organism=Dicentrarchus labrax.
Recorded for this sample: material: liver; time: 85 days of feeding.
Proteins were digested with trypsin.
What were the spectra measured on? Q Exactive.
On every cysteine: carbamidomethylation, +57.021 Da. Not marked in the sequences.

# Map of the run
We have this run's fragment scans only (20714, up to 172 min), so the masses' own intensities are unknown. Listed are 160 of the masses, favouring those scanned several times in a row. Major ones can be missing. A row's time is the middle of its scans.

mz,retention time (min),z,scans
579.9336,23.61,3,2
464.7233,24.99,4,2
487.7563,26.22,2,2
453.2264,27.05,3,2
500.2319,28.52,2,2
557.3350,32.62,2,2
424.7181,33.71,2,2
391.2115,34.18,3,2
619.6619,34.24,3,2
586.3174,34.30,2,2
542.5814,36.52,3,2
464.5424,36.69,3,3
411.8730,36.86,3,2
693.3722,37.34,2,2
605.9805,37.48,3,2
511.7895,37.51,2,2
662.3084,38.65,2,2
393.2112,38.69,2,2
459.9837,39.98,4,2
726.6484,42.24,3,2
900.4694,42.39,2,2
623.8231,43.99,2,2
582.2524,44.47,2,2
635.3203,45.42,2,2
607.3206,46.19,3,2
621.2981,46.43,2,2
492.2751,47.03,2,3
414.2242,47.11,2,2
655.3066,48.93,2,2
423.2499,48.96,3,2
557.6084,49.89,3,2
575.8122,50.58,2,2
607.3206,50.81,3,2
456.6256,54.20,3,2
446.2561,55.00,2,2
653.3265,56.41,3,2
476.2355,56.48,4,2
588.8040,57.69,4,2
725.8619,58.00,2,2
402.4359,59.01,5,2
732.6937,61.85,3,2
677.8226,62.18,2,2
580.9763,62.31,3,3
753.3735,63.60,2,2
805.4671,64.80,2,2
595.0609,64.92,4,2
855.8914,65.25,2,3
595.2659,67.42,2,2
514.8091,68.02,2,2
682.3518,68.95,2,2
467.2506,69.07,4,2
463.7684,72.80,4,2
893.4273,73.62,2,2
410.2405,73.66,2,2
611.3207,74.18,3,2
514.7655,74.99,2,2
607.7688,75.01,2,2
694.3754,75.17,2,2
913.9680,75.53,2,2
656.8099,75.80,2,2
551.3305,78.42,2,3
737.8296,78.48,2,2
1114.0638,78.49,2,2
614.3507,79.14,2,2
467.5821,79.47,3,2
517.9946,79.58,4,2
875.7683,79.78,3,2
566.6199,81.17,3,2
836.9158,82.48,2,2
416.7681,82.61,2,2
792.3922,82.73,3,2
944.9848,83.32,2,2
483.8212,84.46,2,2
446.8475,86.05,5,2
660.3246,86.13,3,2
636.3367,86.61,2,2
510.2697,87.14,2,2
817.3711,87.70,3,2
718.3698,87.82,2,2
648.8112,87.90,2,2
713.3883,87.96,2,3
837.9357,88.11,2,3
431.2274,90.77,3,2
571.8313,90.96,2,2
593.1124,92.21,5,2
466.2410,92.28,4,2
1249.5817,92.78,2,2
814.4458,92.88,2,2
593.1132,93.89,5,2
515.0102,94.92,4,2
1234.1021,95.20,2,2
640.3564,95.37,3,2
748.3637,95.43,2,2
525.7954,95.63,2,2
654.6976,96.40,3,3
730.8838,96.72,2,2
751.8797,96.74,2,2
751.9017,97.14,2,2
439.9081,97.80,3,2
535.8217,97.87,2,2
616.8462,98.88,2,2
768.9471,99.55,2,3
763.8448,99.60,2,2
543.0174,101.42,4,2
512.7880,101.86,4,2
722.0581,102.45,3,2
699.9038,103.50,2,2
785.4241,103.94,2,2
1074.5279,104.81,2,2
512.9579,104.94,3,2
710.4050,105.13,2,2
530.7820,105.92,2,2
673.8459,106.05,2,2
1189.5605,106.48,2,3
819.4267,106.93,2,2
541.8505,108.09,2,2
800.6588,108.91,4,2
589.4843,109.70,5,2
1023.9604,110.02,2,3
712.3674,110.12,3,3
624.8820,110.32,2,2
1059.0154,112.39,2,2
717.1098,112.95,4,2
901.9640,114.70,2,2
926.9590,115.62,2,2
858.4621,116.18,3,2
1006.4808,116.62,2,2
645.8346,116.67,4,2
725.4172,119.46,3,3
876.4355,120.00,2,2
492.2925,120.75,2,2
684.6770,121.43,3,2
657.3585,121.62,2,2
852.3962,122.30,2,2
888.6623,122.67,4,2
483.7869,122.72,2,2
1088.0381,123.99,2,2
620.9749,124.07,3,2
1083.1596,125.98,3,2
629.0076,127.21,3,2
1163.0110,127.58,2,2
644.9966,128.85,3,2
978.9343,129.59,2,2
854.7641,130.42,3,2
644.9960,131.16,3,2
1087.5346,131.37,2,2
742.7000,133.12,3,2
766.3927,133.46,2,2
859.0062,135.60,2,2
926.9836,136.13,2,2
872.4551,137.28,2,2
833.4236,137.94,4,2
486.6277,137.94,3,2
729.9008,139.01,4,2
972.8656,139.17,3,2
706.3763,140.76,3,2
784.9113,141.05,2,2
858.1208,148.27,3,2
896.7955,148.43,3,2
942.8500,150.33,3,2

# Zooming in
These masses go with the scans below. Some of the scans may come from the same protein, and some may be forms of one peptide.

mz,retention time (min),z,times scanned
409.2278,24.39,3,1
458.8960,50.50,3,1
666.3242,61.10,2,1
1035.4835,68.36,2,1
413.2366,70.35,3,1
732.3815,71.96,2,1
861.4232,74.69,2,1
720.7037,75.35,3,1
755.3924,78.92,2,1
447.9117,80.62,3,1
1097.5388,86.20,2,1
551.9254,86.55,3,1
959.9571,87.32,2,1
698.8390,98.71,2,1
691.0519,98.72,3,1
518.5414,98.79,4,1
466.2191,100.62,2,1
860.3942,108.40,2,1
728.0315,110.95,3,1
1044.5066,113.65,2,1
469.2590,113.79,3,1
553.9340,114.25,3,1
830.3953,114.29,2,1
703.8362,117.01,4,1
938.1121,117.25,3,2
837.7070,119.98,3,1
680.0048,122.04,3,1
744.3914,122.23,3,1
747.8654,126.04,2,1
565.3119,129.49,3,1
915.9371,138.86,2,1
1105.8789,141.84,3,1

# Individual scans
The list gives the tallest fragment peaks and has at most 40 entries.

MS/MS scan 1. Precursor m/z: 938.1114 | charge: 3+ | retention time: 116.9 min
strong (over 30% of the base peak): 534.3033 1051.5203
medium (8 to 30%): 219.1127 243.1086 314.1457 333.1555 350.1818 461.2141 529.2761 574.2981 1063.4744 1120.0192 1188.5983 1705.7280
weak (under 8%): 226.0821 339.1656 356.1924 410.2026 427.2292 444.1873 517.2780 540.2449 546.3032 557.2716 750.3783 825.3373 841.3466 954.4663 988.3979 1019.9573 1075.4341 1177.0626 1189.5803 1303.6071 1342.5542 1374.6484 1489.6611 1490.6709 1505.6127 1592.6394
Suggested sequence: FANQILSYGSELDADHPGFTDPVYR 0.99
From: Phenylalanine-4-hydroxylase (pah, A0A8C4NXA4)
Fragment ions: {"534.3033": "y4", "750.3783": "y6", "954.4663": "y8", "1051.5203": "y9", "1303.6071": "y11", "1374.6484": "y12", "1489.6611": "y13", "1019.9573": "y18^2", "1063.4744": "y19^2", "1120.0192": "y20^2", "219.1127": "b2", "333.1555": "b3", "461.2141": "b4", "574.2981": "b5", "517.2780": "y4-NH3", "444.1873": "b4-NH3", "557.2716": "b5-NH3", "546.3032": "a5", "243.1086": "internal NQ", "314.1457": "internal ANQ", "356.1924": "internal NQI", "427.2292": "internal ANQI", "1490.6709": "y13 M+1"}

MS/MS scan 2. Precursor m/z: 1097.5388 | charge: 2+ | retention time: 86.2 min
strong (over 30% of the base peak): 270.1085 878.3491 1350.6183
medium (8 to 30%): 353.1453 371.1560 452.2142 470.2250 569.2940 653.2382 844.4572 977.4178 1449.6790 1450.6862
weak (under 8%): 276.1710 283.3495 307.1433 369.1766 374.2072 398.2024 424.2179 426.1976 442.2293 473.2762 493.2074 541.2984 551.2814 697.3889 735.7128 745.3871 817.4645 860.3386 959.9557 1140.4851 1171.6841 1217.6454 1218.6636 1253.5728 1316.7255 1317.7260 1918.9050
Suggested sequence: FKPGDTVVPLYVPQCGECK 0.99
From: S-(hydroxymethyl)glutathione dehydrogenase (A0A8C4IBH8)
Fragment ions: {"307.1433": "y2", "493.2074": "y4", "653.2382": "y5", "878.3491": "y7", "977.4178": "y8", "1140.4851": "y9", "1253.5728": "y10", "1350.6183": "y11", "1449.6790": "y12", "1918.9050": "y17", "959.9557": "y17^2", "276.1710": "b2", "745.3871": "b7", "844.4572": "b8", "1217.6454": "b11", "1316.7255": "b12", "860.3386": "y7-H2O", "270.1085": "internal PGD", "371.1560": "internal PGDT", "374.2072": "internal PLY", "398.2024": "internal KPGD", "470.2250": "internal PGDTV", "473.2762": "internal VPLY", "569.2940": "internal PGDTVV", "1317.7260": "b12 M+1", "1450.6862": "y12 M+1"}

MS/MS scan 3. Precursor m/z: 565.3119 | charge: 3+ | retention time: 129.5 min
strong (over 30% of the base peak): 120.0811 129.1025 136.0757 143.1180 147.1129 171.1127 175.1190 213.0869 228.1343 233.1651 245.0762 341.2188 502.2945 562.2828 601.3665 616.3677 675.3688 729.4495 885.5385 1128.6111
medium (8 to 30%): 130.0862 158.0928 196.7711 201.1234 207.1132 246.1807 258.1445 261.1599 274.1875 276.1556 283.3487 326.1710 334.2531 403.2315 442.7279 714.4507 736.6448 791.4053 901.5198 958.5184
Suggested sequence: LFAAYNEGVINLLEK 0.99
From: Phosphatidylinositol-binding clathrin assembly protein (si:ch211-200p22.4, A0A8C4DA06)
Fragment ions: {"147.1129": "y1", "276.1556": "y2", "616.3677": "y5", "729.4495": "y6", "885.5385": "y8", "261.1599": "b2", "403.2315": "b4", "129.1025": "y1-H2O", "130.0862": "y1-NH3", "258.1445": "y2-H2O", "233.1651": "a2", "341.2188": "internal INL", "120.0811": "F immonium", "136.0757": "Y immonium"}

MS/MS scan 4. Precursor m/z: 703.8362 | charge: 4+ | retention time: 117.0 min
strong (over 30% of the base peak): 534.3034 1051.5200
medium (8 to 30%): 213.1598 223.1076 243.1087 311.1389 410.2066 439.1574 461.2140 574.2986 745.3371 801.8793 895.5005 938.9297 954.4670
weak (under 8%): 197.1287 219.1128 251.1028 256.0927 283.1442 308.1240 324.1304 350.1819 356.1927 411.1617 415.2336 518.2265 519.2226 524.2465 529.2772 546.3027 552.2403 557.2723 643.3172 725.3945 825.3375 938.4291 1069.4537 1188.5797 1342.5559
The same neutral mass as scan 1, in a different charge state and at about the same time. Shared peaks include scan 1's b2, b4, b5, y4, y8 and y9.
Suggested sequence: FANQILSYGSELDADHPGFTDPVYR 0.90
From: Phenylalanine-4-hydroxylase (pah, A0A8C4NXA4)
Fragment ions: {"534.3034": "y4", "954.4670": "y8", "1051.5200": "y9", "1188.5797": "y10", "745.3371": "y13^2", "801.8793": "y14^2", "938.4291": "y17^2", "219.1128": "b2", "461.2140": "b4", "574.2986": "b5", "557.2723": "b5-NH3", "546.3027": "a5", "197.1287": "internal PV", "223.1076": "internal SY-CO", "243.1087": "internal NQ", "251.1028": "internal SY", "308.1240": "internal SYG", "324.1304": "internal ADH", "356.1927": "internal NQI", "439.1574": "internal DADH", "518.2265": "internal PGFTD", "938.9297": "y17^2 M+1"}

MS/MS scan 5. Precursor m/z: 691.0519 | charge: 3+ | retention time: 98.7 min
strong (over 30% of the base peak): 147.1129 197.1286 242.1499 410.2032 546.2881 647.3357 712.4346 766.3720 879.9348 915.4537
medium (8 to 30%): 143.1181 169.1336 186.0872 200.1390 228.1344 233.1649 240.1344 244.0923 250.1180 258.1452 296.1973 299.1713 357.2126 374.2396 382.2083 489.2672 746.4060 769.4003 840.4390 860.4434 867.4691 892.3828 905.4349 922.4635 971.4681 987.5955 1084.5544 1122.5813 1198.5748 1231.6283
Suggested sequence: KELDELNELFKPVVAAQK 0.90
From: Zinc finger CCCH domain-containing protein 15 (zc3h15, A0A8C4NRC9)
Fragment ions: {"147.1129": "y1", "712.4346": "y7", "987.5955": "y9", "258.1452": "b2", "971.4681": "b8", "1084.5544": "b9", "1231.6283": "b10", "240.1344": "b2-H2O", "242.1499": "internal VAA", "296.1973": "internal PVV"}

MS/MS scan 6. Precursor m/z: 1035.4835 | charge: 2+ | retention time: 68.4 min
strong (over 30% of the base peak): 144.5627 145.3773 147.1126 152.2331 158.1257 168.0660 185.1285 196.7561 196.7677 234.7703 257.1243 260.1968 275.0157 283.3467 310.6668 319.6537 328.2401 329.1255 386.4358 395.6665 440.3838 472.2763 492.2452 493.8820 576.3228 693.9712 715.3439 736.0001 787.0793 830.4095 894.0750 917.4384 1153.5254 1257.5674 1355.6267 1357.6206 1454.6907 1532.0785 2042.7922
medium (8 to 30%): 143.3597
Suggested sequence: AGQIDMVVSDHSPCTPDLK 0.90
From: allantoinase (zgc:103559, A0A8P4GI96)
Fragment ions: {"147.1126": "y1", "260.1968": "y2", "472.2763": "y4", "830.4095": "y7", "917.4384": "y8", "1355.6267": "y12", "1454.6907": "y13", "257.1243": "b3", "715.3439": "b7", "1153.5254": "b11"}

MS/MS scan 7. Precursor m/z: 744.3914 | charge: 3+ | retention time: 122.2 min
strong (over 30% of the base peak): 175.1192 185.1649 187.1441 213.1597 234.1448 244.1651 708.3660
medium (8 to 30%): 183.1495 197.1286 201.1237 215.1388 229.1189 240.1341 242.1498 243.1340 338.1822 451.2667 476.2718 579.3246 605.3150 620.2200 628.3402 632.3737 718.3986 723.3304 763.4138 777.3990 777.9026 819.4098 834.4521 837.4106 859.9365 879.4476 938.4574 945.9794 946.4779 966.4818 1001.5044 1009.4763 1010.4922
Suggested sequence: VLQTACQQELDKVLEEISK 0.90
From: Insulin-like growth factor binding protein 2b (LOC127365606, A0A8C4IEX0)
Fragment ions: {"234.1448": "y2", "476.2718": "y4", "605.3150": "y5", "718.3986": "y6", "859.9365": "y14^2", "945.9794": "y16^2", "213.1597": "b2", "185.1649": "a2", "946.4779": "y16^2 M+1"}

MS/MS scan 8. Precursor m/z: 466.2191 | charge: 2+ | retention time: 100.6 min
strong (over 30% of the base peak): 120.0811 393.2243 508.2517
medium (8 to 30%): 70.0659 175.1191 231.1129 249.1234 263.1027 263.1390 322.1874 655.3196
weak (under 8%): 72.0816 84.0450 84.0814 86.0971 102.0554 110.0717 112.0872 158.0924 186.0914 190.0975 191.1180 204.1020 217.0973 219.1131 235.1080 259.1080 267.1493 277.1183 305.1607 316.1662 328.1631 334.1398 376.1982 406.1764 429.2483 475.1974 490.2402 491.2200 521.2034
Suggested sequence: EFFDAFR 0.99
From: UDP-glucuronosyltransferase (LOC127365858, A0A8C4HYC9)
Fragment ions: {"175.1191": "y1", "322.1874": "y2", "393.2243": "y3", "508.2517": "y4", "655.3196": "y5", "328.1631": "y5^2", "277.1183": "b2", "158.0924": "y1-NH3", "305.1607": "y2-NH3", "376.1982": "y3-NH3", "490.2402": "y4-H2O", "491.2200": "y4-NH3", "259.1080": "b2-H2O", "406.1764": "b3-H2O", "521.2034": "b4-H2O", "102.0554": "a1", "249.1234": "a2", "191.1180": "internal AF-CO", "219.1131": "internal AF", "235.1080": "internal FD-CO", "263.1027": "internal FD", "334.1398": "internal FDA", "84.0450": "E-H2O immonium", "112.0872": "R-NH3 immonium", "120.0811": "F immonium"}

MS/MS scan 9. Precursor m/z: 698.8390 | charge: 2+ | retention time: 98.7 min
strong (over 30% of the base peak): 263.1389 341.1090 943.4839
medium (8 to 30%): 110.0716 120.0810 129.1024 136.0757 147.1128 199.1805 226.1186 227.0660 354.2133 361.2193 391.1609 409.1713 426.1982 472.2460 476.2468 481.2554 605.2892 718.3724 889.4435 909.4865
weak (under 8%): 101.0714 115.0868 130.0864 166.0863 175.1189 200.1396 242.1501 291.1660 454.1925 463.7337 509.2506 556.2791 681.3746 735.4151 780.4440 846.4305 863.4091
Suggested sequence: [Gln->pyro-Glu]-QDNIPQLEDVSR 0.99
From: Phenylalanine-4-hydroxylase (pah, A0A8C4NXA4)
Fragment ions: {"175.1189": "y1", "361.2193": "y3", "476.2468": "y4", "605.2892": "y5", "718.3724": "y6", "846.4305": "y7", "943.4839": "y8", "472.2460": "y8^2", "227.0660": "b2", "341.1090": "b3", "454.1925": "b4", "463.7337": "y8-NH3^2", "426.1982": "a4", "226.1186": "internal PQ", "242.1501": "internal QL", "101.0714": "Q immonium"}

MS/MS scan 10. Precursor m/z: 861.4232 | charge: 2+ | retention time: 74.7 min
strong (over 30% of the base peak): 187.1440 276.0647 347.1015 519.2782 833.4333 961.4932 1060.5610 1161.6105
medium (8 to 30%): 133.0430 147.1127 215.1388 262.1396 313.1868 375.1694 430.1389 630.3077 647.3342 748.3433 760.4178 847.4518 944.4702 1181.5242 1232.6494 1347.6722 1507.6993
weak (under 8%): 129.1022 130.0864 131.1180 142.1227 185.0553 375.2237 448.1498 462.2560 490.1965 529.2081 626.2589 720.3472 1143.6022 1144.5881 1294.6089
Suggested sequence: no peptide assigned

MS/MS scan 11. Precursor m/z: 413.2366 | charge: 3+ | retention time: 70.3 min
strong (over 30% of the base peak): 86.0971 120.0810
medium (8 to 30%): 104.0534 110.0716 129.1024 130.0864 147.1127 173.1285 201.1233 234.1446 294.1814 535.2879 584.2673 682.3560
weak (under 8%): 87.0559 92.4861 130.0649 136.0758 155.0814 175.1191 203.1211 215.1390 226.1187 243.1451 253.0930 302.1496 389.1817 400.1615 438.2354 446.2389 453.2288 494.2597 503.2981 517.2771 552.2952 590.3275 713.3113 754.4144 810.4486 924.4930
Suggested sequence: ISLNKFPGFSK 0.99
From: Sorting nexin (snx9b, A0A8C4GTW9)
Fragment ions: {"147.1127": "y1", "234.1446": "y2", "438.2354": "y4", "535.2879": "y5", "682.3560": "y6", "810.4486": "y7", "924.4930": "y8", "201.1233": "b2", "129.1024": "y1-H2O", "130.0864": "y1-NH3", "517.2771": "y5-H2O", "173.1285": "a2", "155.0814": "internal PG", "243.1451": "internal NK", "302.1496": "internal FPG", "389.1817": "internal PGFS", "503.2981": "internal LNKF", "86.0971": "L/I immonium", "87.0559": "N immonium", "120.0810": "F immonium"}

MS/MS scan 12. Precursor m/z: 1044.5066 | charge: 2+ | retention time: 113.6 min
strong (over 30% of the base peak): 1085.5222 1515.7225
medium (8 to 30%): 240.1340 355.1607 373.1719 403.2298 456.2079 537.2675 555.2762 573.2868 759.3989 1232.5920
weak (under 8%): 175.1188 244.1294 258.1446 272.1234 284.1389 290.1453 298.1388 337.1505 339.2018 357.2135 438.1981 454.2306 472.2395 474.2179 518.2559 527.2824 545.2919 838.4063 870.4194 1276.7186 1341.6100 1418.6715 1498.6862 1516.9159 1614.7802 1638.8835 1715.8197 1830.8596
Suggested sequence: EKDTVPWFPNDIQDLDR 0.99
From: Phenylalanine-4-hydroxylase (pah, A0A8C4NXA4)
Fragment ions: {"175.1188": "y1", "290.1453": "y2", "403.2298": "y3", "518.2559": "y4", "759.3989": "y6", "1085.5222": "y9", "1232.5920": "y10", "1418.6715": "y11", "1515.7225": "y12", "1614.7802": "y13", "1830.8596": "y15", "258.1446": "b2", "373.1719": "b3", "474.2179": "b4", "573.2868": "b5", "1498.6862": "y12-NH3", "240.1340": "b2-H2O", "355.1607": "b3-H2O", "456.2079": "b4-H2O", "555.2762": "b5-H2O", "838.4063": "b7-H2O", "545.2919": "a5", "244.1294": "internal KD", "284.1389": "internal PW"}

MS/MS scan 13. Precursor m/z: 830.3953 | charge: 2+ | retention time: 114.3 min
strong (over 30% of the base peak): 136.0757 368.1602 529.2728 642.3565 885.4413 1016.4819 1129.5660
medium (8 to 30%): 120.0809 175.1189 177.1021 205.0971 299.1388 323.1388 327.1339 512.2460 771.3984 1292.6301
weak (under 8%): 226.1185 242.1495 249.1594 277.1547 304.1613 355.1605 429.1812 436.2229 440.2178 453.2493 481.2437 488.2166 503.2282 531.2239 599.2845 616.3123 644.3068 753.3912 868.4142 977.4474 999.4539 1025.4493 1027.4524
Suggested sequence: GFYYLMNELPQER 0.99
From: Long-chain specific acyl-CoA dehydrogenase, mitochondrial (acadl, A0A8C4IX49)
Fragment ions: {"175.1189": "y1", "304.1613": "y2", "529.2728": "y4", "642.3565": "y5", "771.3984": "y6", "885.4413": "y7", "1016.4819": "y8", "1129.5660": "y9", "1292.6301": "y10", "205.0971": "b2", "368.1602": "b3", "531.2239": "b4", "644.3068": "b5", "512.2460": "y4-NH3", "753.3912": "y6-H2O", "868.4142": "y7-NH3", "999.4539": "y8-NH3", "177.1021": "a2", "503.2282": "a4", "616.3123": "a5", "226.1185": "internal PQ", "249.1594": "internal YL-CO", "277.1547": "internal YL", "299.1388": "internal YY-CO", "327.1339": "internal YY", "355.1605": "internal PQE", "440.2178": "internal YYL", "488.2166": "internal LMNE", "120.0809": "F immonium", "136.0757": "Y immonium"}

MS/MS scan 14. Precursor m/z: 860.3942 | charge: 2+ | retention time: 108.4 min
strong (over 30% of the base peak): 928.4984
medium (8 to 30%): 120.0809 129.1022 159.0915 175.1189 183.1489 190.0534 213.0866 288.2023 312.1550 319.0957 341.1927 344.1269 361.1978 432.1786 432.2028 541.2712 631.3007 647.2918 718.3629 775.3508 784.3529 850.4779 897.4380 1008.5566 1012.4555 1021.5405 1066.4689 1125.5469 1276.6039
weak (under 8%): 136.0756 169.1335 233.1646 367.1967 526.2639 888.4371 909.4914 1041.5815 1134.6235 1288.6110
Suggested sequence: NTDTYITDKGDGTYR 0.75
From: Calponin-homology (CH) domain-containing protein (LOC127353275, A0A8C4I7K5), if the peptide is right
Fragment ions: {"175.1189": "y1", "1012.4555": "y9", "1125.5469": "y10", "1288.6110": "y11", "432.1786": "b4", "136.0756": "Y immonium"}

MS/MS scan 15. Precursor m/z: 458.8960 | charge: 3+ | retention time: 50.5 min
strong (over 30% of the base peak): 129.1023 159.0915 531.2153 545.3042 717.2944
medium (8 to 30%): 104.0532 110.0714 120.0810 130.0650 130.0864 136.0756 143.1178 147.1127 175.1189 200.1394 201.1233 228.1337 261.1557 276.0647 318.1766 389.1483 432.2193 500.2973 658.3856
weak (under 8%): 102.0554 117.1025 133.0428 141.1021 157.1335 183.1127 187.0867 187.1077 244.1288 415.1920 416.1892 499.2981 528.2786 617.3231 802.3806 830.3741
Suggested sequence: RDGSDWILNGNK 0.99
From: Long-chain specific acyl-CoA dehydrogenase, mitochondrial (acadl, A0A8C4IX49)
Fragment ions: {"147.1127": "y1", "261.1557": "y2", "318.1766": "y3", "432.2193": "y4", "545.3042": "y5", "658.3856": "y6", "416.1892": "b4", "531.2153": "b5", "717.2944": "b6", "830.3741": "b7", "129.1023": "y1-H2O", "130.0864": "y1-NH3", "244.1288": "y2-NH3", "415.1920": "y4-NH3", "528.2786": "y5-NH3", "802.3806": "a7", "200.1394": "internal LN-CO", "228.1337": "internal LN", "389.1483": "internal SDW", "159.0915": "W immonium"}

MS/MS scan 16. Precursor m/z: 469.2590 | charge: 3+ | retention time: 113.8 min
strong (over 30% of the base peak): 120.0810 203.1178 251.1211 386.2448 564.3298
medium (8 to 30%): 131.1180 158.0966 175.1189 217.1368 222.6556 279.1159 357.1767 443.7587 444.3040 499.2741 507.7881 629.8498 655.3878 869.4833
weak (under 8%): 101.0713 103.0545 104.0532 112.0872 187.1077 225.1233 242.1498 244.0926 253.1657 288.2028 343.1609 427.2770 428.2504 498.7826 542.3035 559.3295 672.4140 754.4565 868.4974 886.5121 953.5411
Suggested sequence: FMLQDVLDLRR 0.99
From: Eukaryotic translation initiation factor 4 gamma, 1a (A0A8P4KB37)
Fragment ions: {"175.1189": "y1", "444.3040": "y3", "222.6556": "y3^2", "559.3295": "y4", "672.4140": "y5", "386.2448": "y6^2", "886.5121": "y7", "443.7587": "y7^2", "507.7881": "y8^2", "564.3298": "y9^2", "629.8498": "y10^2", "279.1159": "b2", "427.2770": "y3-NH3", "542.3035": "y4-NH3", "655.3878": "y5-NH3", "754.4565": "y6-NH3", "868.4974": "y7-H2O", "869.4833": "y7-NH3", "498.7826": "y8-H2O^2", "499.2741": "y8-NH3^2", "251.1211": "a2", "242.1498": "internal LQ", "244.0926": "internal QD", "343.1609": "internal QDV", "357.1767": "internal LQD", "101.0713": "Q immonium", "104.0532": "M immonium", "112.0872": "R-NH3 immonium", "120.0810": "F immonium"}

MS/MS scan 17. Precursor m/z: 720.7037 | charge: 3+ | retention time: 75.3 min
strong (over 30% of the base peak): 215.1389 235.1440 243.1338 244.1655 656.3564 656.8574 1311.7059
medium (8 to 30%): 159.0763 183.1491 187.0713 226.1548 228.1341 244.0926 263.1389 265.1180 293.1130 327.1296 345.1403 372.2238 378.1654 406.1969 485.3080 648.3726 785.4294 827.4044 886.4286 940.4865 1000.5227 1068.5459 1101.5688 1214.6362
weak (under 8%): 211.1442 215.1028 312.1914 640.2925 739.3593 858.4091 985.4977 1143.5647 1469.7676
Suggested sequence: IEYVDAGTPITNTHYIGAPK 0.99
From: All-trans-retinol 13,14-reductase (retsat.2, A0A8C4HDT6)
Fragment ions: {"244.1655": "y2", "372.2238": "y4", "485.3080": "y5", "648.3726": "y6", "785.4294": "y7", "1000.5227": "y9", "1101.5688": "y10", "1311.7059": "y12", "656.3564": "y12^2", "1469.7676": "y14", "243.1338": "b2", "406.1969": "b3", "226.1548": "y2-H2O", "886.4286": "b16-NH3^2", "215.1389": "a2", "159.0763": "internal GT", "183.1491": "internal PI-CO", "187.0713": "internal DA", "211.1442": "internal PI", "215.1028": "internal VD", "235.1440": "internal YV-CO", "244.0926": "internal DAG", "263.1389": "internal YV", "265.1180": "internal EY-CO", "293.1130": "internal EY", "312.1914": "internal TPI", "345.1403": "internal DAGT", "378.1654": "internal YVD", "656.8574": "y12^2 M+1"}

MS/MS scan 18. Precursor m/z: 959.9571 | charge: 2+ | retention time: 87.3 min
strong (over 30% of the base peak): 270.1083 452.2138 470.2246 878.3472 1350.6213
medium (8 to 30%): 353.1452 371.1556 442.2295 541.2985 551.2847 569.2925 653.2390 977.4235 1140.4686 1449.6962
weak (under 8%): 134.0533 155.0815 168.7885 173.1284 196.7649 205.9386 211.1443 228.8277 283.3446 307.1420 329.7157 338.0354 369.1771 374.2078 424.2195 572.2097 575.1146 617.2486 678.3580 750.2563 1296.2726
Compared with scan 2, the neutral mass is about 275.16 Da lighter. The peaks in common include that scan's y2, y5, y7, y8, y9, y11 and y12. Shifted by that mass: that scan's b7 to 470.2246 (b5 here), b8 to 569.2925 (b6 here).
Suggested sequence: PGDTVVPLYVPQCGECK 0.99
From: S-(hydroxymethyl)glutathione dehydrogenase (A0A8C4IBH8)
Fragment ions: {"307.1420": "y2", "653.2390": "y5", "878.3472": "y7", "977.4235": "y8", "1140.4686": "y9", "1350.6213": "y11", "1449.6962": "y12", "155.0815": "b2", "270.1083": "b3", "371.1556": "b4", "470.2246": "b5", "569.2925": "b6", "353.1452": "b4-H2O", "452.2138": "b5-H2O", "551.2847": "b6-H2O", "442.2295": "a5", "541.2985": "a6", "211.1443": "internal PL", "374.2078": "internal PLY", "572.2097": "internal PQCGE"}

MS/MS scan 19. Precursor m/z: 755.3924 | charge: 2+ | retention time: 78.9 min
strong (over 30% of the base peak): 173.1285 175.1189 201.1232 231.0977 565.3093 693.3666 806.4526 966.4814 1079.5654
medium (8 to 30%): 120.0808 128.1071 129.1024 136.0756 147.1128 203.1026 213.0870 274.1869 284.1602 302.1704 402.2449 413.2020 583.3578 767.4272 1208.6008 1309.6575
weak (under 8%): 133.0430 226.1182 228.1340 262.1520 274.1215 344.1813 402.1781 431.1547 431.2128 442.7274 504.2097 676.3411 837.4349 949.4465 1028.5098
Suggested sequence: TVTELCLQYQVR 0.99
From: allantoinase (zgc:103559, A0A8P4GI96)
Fragment ions: {"175.1189": "y1", "274.1869": "y2", "402.2449": "y3", "565.3093": "y4", "693.3666": "y5", "806.4526": "y6", "966.4814": "y7", "1079.5654": "y8", "1208.6008": "y9", "1309.6575": "y10", "201.1232": "b2", "302.1704": "b3", "431.2128": "b4", "676.3411": "y5-NH3", "949.4465": "y7-NH3", "284.1602": "b3-H2O", "413.2020": "b4-H2O", "173.1285": "a2", "203.1026": "internal TE-CO", "213.0870": "internal TE-H2O", "228.1340": "internal QV", "231.0977": "internal TE", "274.1215": "internal LC", "344.1813": "internal TEL", "402.1781": "internal CLQ", "504.2097": "internal TELC", "133.0430": "C(cam) immonium", "136.0756": "Y immonium"}

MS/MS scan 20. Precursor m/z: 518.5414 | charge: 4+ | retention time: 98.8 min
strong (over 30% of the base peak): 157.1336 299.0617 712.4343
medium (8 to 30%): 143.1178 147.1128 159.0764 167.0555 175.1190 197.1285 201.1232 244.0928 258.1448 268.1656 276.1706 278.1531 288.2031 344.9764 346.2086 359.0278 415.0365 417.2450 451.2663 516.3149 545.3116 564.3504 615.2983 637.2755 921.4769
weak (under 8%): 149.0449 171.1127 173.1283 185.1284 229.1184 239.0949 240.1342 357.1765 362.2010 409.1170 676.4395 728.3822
Same neutral mass as scan 5, at another charge and at about the same time. Shared peaks include scan 5's b2, y1 and y7.
Suggested sequence: KELDELNELFKPVVAAQK 0.90
From: Zinc finger CCCH domain-containing protein 15 (zc3h15, A0A8C4NRC9)
Fragment ions: {"147.1128": "y1", "346.2086": "y3", "417.2450": "y4", "516.3149": "y5", "712.4343": "y7", "258.1448": "b2", "615.2983": "b5", "728.3822": "b6", "240.1342": "b2-H2O", "357.1765": "internal ELN"}

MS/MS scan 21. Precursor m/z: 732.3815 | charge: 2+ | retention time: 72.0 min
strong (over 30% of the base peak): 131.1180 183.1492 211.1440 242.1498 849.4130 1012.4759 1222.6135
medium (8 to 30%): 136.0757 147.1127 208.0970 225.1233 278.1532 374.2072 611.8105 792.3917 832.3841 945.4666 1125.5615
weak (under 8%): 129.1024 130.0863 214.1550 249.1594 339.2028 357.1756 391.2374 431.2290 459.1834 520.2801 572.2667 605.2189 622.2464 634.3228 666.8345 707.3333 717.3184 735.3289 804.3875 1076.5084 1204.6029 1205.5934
Suggested sequence: IQPIYGGTNEIMK 0.99
From: Long-chain specific acyl-CoA dehydrogenase, mitochondrial (acadl, A0A8C4IX49)
Fragment ions: {"147.1127": "y1", "278.1532": "y2", "391.2374": "y3", "520.2801": "y4", "634.3228": "y5", "792.3917": "y7", "849.4130": "y8", "1012.4759": "y9", "1125.5615": "y10", "1222.6135": "y11", "611.8105": "y11^2", "242.1498": "b2", "339.2028": "b3", "129.1024": "y1-H2O", "130.0863": "y1-NH3", "374.2072": "y3-NH3", "832.3841": "y8-NH3", "1204.6029": "y11-H2O", "1205.5934": "y11-NH3", "666.8345": "y12-H2O^2", "225.1233": "b2-NH3", "214.1550": "a2", "183.1492": "internal PI-CO", "211.1440": "internal PI", "357.1756": "internal NEI", "431.2290": "internal PIYG", "136.0757": "Y immonium"}

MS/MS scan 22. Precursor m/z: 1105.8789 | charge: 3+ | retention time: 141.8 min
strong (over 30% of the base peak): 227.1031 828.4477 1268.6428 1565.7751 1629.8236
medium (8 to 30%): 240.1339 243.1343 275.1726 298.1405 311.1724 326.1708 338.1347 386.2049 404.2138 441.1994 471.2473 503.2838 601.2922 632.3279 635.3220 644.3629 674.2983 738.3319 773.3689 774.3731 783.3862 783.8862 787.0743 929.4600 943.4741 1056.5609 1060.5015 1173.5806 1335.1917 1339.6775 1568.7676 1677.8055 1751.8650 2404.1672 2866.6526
Suggested sequence: AEKDETVGVMIFSTIEPEAPDLDPVEVEQK 0.99
From: Sorting nexin (snx9b, A0A8C4GTW9)
Fragment ions: {"275.1726": "y2", "404.2138": "y3", "503.2838": "y4", "632.3279": "y5", "828.4477": "y7", "943.4741": "y8", "1056.5609": "y9", "1268.6428": "y11", "1339.6775": "y12", "1565.7751": "y14", "783.3862": "y14^2", "674.2983": "b6", "773.3689": "b7", "929.4600": "b9", "1060.5015": "b10", "1173.5806": "b11", "386.2049": "y3-H2O", "311.1724": "b3-H2O", "227.1031": "internal EP", "243.1343": "internal IE", "298.1405": "internal PEA", "326.1708": "internal PDL", "441.1994": "internal PDLD", "783.8862": "y14^2 M+1"}

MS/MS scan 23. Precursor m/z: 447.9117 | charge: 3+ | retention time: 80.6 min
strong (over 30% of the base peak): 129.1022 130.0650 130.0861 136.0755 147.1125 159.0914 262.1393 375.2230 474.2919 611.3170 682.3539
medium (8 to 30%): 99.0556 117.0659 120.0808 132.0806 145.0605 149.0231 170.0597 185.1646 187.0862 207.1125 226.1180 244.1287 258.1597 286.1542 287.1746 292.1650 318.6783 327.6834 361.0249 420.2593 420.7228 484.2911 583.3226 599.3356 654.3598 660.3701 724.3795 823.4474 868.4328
Suggested sequence: unidentified

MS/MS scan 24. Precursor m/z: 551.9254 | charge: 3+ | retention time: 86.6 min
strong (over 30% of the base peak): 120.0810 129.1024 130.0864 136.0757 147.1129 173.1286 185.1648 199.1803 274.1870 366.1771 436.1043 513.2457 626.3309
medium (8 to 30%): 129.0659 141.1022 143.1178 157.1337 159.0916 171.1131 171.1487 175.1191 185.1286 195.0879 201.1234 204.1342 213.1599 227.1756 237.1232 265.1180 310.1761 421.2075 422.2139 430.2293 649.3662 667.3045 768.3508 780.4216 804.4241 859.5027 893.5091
Suggested sequence: DLHFLMETNNEYK 0.99
From: Sorting nexin (snx9b, A0A8C4GTW9)
Fragment ions: {"147.1129": "y1", "310.1761": "y2", "667.3045": "y5", "768.3508": "y6", "366.1771": "b3", "513.2457": "b4", "626.3309": "b5", "129.1024": "y1-H2O", "130.0864": "y1-NH3", "421.2075": "y3-H2O", "201.1234": "a2", "120.0810": "F immonium", "136.0757": "Y immonium"}

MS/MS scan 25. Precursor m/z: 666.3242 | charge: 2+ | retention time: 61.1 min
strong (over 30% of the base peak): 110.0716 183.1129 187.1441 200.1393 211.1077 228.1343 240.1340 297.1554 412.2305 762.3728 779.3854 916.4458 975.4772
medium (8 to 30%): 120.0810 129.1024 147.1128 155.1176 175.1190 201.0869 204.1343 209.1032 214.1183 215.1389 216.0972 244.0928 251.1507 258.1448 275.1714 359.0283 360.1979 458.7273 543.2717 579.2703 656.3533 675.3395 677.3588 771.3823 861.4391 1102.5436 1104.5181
Suggested sequence: INEGFDLMHAGK 0.99
From: S-(hydroxymethyl)glutathione dehydrogenase (A0A8C4IBH8)
Fragment ions: {"147.1128": "y1", "204.1343": "y2", "275.1714": "y3", "412.2305": "y4", "543.2717": "y5", "656.3533": "y6", "771.3823": "y7", "975.4772": "y9", "1104.5181": "y10", "228.1343": "b2", "129.1024": "y1-H2O", "258.1448": "y3-NH3", "211.1077": "b2-NH3", "200.1393": "a2", "209.1032": "internal HA", "216.0972": "internal NE-CO", "244.0928": "internal NE", "110.0716": "H immonium", "120.0810": "F immonium"}

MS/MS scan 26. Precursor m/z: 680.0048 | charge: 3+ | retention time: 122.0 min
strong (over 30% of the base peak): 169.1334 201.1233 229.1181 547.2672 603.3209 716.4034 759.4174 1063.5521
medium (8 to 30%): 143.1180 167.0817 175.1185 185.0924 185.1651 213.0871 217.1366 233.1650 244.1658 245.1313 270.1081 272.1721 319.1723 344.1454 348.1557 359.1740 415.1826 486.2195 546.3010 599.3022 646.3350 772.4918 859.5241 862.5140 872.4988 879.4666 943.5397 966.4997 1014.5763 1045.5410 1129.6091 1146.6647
Suggested sequence: LMNVGPDFTPSYLGNLGSR 0.99
From: Eukaryotic translation initiation factor 4 gamma, 1a (A0A8P4KB37)
Fragment ions: {"175.1185": "y1", "319.1723": "y3", "546.3010": "y5", "603.3209": "y6", "716.4034": "y7", "879.4666": "y8", "966.4997": "y9", "1063.5521": "y10", "245.1313": "b2", "359.1740": "b3", "1045.5410": "y10-H2O", "217.1366": "a2", "167.0817": "internal PS-H2O", "185.0924": "internal PS", "213.0871": "internal PD", "270.1081": "internal GPD", "348.1557": "internal PSY"}

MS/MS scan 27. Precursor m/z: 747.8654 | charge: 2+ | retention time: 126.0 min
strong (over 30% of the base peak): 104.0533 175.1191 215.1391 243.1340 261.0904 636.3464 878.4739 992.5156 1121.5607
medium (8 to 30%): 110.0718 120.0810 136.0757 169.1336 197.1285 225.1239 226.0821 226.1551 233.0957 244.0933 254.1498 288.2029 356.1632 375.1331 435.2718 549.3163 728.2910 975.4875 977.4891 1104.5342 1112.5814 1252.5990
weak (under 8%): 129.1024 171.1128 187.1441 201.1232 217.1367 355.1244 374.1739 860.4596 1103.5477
Suggested sequence: ELMENELSNFLR 0.99
From: Protein S100 (s100a10a, A0A8P4GI59)
Fragment ions: {"175.1191": "y1", "288.2029": "y2", "435.2718": "y3", "549.3163": "y4", "636.3464": "y5", "878.4739": "y7", "992.5156": "y8", "1121.5607": "y9", "1252.5990": "y10", "243.1340": "b2", "374.1739": "b3", "860.4596": "y7-H2O", "975.4875": "y8-NH3", "1103.5477": "y9-H2O", "1104.5342": "y9-NH3", "225.1239": "b2-H2O", "356.1632": "b3-H2O", "728.2910": "b6-H2O", "215.1391": "a2", "201.1232": "internal LS", "226.0821": "internal EN-H2O", "233.0957": "internal ME-CO", "244.0933": "internal EN", "261.0904": "internal ME", "375.1331": "internal MEN", "104.0533": "M immonium", "120.0810": "F immonium"}

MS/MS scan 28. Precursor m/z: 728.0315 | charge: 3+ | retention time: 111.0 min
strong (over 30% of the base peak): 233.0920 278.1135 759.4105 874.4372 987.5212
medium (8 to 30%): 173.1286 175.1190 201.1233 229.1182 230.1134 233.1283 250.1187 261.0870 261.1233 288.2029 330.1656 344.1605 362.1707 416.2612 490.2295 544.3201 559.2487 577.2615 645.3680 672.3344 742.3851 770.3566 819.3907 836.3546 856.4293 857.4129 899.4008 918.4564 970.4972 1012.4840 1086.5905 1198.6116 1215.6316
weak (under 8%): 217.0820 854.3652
Suggested sequence: YNPYTQSIEVLDNTQQLR 0.99
From: Phenylalanine-4-hydroxylase (pah, A0A8C4NXA4)
Fragment ions: {"175.1190": "y1", "288.2029": "y2", "416.2612": "y3", "544.3201": "y4", "645.3680": "y5", "759.4105": "y6", "874.4372": "y7", "987.5212": "y8", "1086.5905": "y9", "1215.6316": "y10", "278.1135": "b2", "854.3652": "b7", "742.3851": "y6-NH3", "856.4293": "y7-H2O", "857.4129": "y7-NH3", "970.4972": "y8-NH3", "1198.6116": "y10-NH3", "261.0870": "b2-NH3", "836.3546": "b7-H2O", "250.1187": "a2", "173.1286": "internal SI-CO", "201.1233": "internal SI", "229.1182": "internal EV", "230.1134": "internal TQ", "233.1283": "internal PY-CO", "261.1233": "internal PY", "330.1656": "internal SIE", "344.1605": "internal PYT-H2O", "362.1707": "internal PYT", "490.2295": "internal PYTQ", "577.2615": "internal PYTQS"}

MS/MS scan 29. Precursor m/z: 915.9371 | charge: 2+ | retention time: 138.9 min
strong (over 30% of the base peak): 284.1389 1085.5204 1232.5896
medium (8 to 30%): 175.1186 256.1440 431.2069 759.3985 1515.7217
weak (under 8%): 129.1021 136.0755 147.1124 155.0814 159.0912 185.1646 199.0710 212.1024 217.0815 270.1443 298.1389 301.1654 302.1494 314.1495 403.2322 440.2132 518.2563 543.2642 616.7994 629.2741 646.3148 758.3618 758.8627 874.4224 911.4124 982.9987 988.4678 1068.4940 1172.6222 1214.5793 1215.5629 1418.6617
Against scan 12, this peptide measures about 257.14 Da lighter. Shared peaks include scan 12's y1, y3, y4, y6, y9, y10, y11 and y12. Shifted by that mass: that scan's b4 to 217.0815 (b2 here).
Suggested sequence: DTVPWFPNDIQDLDR 0.99
From: Phenylalanine-4-hydroxylase (pah, A0A8C4NXA4)
Fragment ions: {"175.1186": "y1", "403.2322": "y3", "518.2563": "y4", "646.3148": "y5", "759.3985": "y6", "874.4224": "y7", "988.4678": "y8", "1085.5204": "y9", "543.2642": "y9^2", "1232.5896": "y10", "616.7994": "y10^2", "1418.6617": "y11", "1515.7217": "y12", "758.3618": "y12^2", "217.0815": "b2", "1068.4940": "y9-NH3", "1214.5793": "y10-H2O", "1215.5629": "y10-NH3", "199.0710": "b2-H2O", "298.1389": "b3-H2O", "212.1024": "internal PN", "256.1440": "internal PW-CO", "284.1389": "internal PW", "431.2069": "internal PWF", "440.2132": "internal PNDI", "159.0912": "W immonium", "758.8627": "y12^2 M+1"}

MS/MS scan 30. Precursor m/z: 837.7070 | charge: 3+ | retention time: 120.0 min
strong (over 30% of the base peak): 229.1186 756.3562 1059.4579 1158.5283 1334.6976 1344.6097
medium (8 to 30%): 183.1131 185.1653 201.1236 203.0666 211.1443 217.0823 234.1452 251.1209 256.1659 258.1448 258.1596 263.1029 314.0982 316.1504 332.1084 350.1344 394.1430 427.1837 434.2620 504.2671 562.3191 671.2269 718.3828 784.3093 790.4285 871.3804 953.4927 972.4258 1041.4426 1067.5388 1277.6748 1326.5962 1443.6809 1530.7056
Suggested sequence: AALDSEMFDSVWVSTDHDDIEK selected as M+1 0.90
From: N-acylneuraminate cytidylyltransferase (A0A8C4HC24)
Fragment ions: {"504.2671": "y4", "756.3562": "y6", "871.3804": "y7", "972.4258": "y8", "1059.4579": "y9", "1158.5283": "y10", "1344.6097": "y11", "1443.6809": "y12", "1530.7056": "y13", "256.1659": "b3", "258.1448": "y2-H2O", "427.1837": "y7-H2O^2", "1041.4426": "y9-H2O", "1326.5962": "y11-H2O", "201.1236": "internal LD-CO", "203.0666": "internal DS", "217.0823": "internal SE", "229.1186": "internal LD", "263.1029": "internal FD", "314.0982": "internal DSE-H2O", "316.1504": "internal LDS", "332.1084": "internal DSE", "350.1344": "internal FDS", "394.1430": "internal MFD"}

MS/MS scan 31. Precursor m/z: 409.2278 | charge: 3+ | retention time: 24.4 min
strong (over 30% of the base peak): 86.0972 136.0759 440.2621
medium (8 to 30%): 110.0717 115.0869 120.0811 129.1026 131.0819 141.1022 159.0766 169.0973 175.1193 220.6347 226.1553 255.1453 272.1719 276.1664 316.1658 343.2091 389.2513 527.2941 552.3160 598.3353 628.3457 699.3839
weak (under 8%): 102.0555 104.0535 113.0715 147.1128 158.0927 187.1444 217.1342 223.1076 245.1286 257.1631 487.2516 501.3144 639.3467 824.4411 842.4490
Suggested sequence: TGPKPFASPAPR 0.99
From: Adenylyl cyclase-associated protein (cap1, A0A8C4HAI2)
Fragment ions: {"175.1193": "y1", "272.1719": "y2", "343.2091": "y3", "440.2621": "y4", "220.6347": "y4^2", "527.2941": "y5", "598.3353": "y6", "842.4490": "y8", "159.0766": "b2", "628.3457": "b6", "699.3839": "b7", "158.0927": "y1-NH3", "255.1453": "y2-NH3", "824.4411": "y8-H2O", "131.0819": "a2", "141.1022": "internal PA-CO", "169.0973": "internal PA", "217.1342": "internal PF-CO", "226.1553": "internal PK", "245.1286": "internal PF", "316.1658": "internal PFA", "120.0811": "F immonium"}

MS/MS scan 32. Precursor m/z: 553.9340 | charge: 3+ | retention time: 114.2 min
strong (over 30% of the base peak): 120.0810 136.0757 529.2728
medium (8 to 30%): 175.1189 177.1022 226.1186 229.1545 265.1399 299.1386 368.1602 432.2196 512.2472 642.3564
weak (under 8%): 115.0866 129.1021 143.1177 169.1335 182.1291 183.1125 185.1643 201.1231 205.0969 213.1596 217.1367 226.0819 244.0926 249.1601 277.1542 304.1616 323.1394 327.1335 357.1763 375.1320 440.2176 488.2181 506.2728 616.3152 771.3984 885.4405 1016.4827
Same neutral mass as scan 13, at another charge and at about the same time. Shared peaks include scan 13's b3, y1, y2, y4, y5, y6, y7 and y8.
Suggested sequence: GFYYLMNELPQER 0.99
From: Long-chain specific acyl-CoA dehydrogenase, mitochondrial (acadl, A0A8C4IX49)
Fragment ions: {"175.1189": "y1", "304.1616": "y2", "432.2196": "y3", "529.2728": "y4", "265.1399": "y4^2", "642.3564": "y5", "771.3984": "y6", "885.4405": "y7", "1016.4827": "y8", "205.0969": "b2", "368.1602": "b3", "512.2472": "y4-NH3", "177.1022": "a2", "226.0819": "internal NE-H2O", "226.1186": "internal PQ", "244.0926": "internal NE", "249.1601": "internal YL-CO", "277.1542": "internal YL", "299.1386": "internal YY-CO", "327.1335": "internal YY", "357.1763": "internal NEL", "375.1320": "internal MNE", "440.2176": "internal YYL", "488.2181": "internal LMNE", "120.0810": "F immonium", "136.0757": "Y immonium"}

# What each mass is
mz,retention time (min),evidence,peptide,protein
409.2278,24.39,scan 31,TGPKPFASPAPR,cap1
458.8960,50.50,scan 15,RDGSDWILNGNK,acadl
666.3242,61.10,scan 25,INEGFDLMHAGK,S-(hydroxymethyl)glutathione dehydrogenase (A0A8C4IBH8)
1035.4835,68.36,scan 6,AGQIDMVVSDHSPCTPDLK,allantoinase (A0A8P4GI96)
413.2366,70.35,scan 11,ISLNKFPGFSK,snx9b
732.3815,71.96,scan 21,IQPIYGGTNEIMK,acadl
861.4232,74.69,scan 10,no label,-
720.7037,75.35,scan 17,IEYVDAGTPITNTHYIGAPK,retsat.2
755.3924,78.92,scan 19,TVTELCLQYQVR,allantoinase (A0A8P4GI96)
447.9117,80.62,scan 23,no label,-
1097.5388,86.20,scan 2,FKPGDTVVPLYVPQCGECK,S-(hydroxymethyl)glutathione dehydrogenase (A0A8C4IBH8)
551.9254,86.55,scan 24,DLHFLMETNNEYK,snx9b
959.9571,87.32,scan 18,PGDTVVPLYVPQCGECK,S-(hydroxymethyl)glutathione dehydrogenase (A0A8C4IBH8)
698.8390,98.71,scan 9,[Gln->pyro-Glu]-QDNIPQLEDVSR,pah
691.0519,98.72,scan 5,KELDELNELFKPVVAAQK,zc3h15
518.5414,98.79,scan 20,KELDELNELFKPVVAAQK,zc3h15
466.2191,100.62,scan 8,EFFDAFR,UDP-glucuronosyltransferase (A0A8C4HYC9)
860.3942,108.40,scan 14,NTDTYITDKGDGTYR (uncertain),"Calponin-homology (CH) domain-containing protein (A0A8C4I7K5), if the peptide is right"
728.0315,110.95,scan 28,YNPYTQSIEVLDNTQQLR,pah
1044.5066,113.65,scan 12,EKDTVPWFPNDIQDLDR,pah
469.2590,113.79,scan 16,FMLQDVLDLRR,"Eukaryotic translation initiation factor 4 gamma, 1a (A0A8P4KB37)"
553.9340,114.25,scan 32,GFYYLMNELPQER,acadl
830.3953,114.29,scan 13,GFYYLMNELPQER,acadl
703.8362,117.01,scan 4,FANQILSYGSELDADHPGFTDPVYR,pah
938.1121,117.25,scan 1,FANQILSYGSELDADHPGFTDPVYR,pah
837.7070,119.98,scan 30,AALDSEMFDSVWVSTDHDDIEK selected as M+1,N-acylneuraminate cytidylyltransferase (A0A8C4HC24)
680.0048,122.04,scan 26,LMNVGPDFTPSYLGNLGSR,"Eukaryotic translation initiation factor 4 gamma, 1a (A0A8P4KB37)"
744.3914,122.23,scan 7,VLQTACQQELDKVLEEISK,Insulin-like growth factor binding protein 2b (A0A8C4IEX0)
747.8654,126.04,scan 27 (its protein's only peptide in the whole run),ELMENELSNFLR,s100a10a (rests on one peptide)
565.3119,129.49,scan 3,LFAAYNEGVINLLEK,si:ch211-200p22.4
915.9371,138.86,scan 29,DTVPWFPNDIQDLDR,pah
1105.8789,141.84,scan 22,AEKDETVGVMIFSTIEPEAPDLDPVEVEQK,snx9b

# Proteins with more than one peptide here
- Scans 1, 4, 9, 12, 28 and 29: 5 peptides of Phenylalanine-4-hydroxylase (pah, A0A8C4NXA4). These scans cover residues 122-163, 229-240 and 422-439 of its 460 residues.
- Scans 2, 18 and 25: 3 peptides of S-(hydroxymethyl)glutathione dehydrogenase (A0A8C4IBH8). These scans cover residues 128-146 and 400-411 of its 419 residues.
- Scans 6 and 19: 2 peptides of allantoinase (zgc:103559, A0A8P4GI96). These scans cover residues 225-236 and 305-323 of its 452 residues.
- Scans 11, 22 and 24: 3 peptides of Sorting nexin (snx9b, A0A8C4GTW9). These scans cover residues 237-247, 403-432 and 519-531 of its 629 residues.
- Scans 13, 15, 21 and 32: 3 peptides of Long-chain specific acyl-CoA dehydrogenase, mitochondrial (acadl, A0A8C4IX49). These scans cover residues 224-235, 314-326 and 441-453 of its 464 residues.
- Scans 16 and 26: 2 peptides of Eukaryotic translation initiation factor 4 gamma, 1a (A0A8P4KB37). These scans cover residues 790-808 and 1100-1110 of its 1782 residues.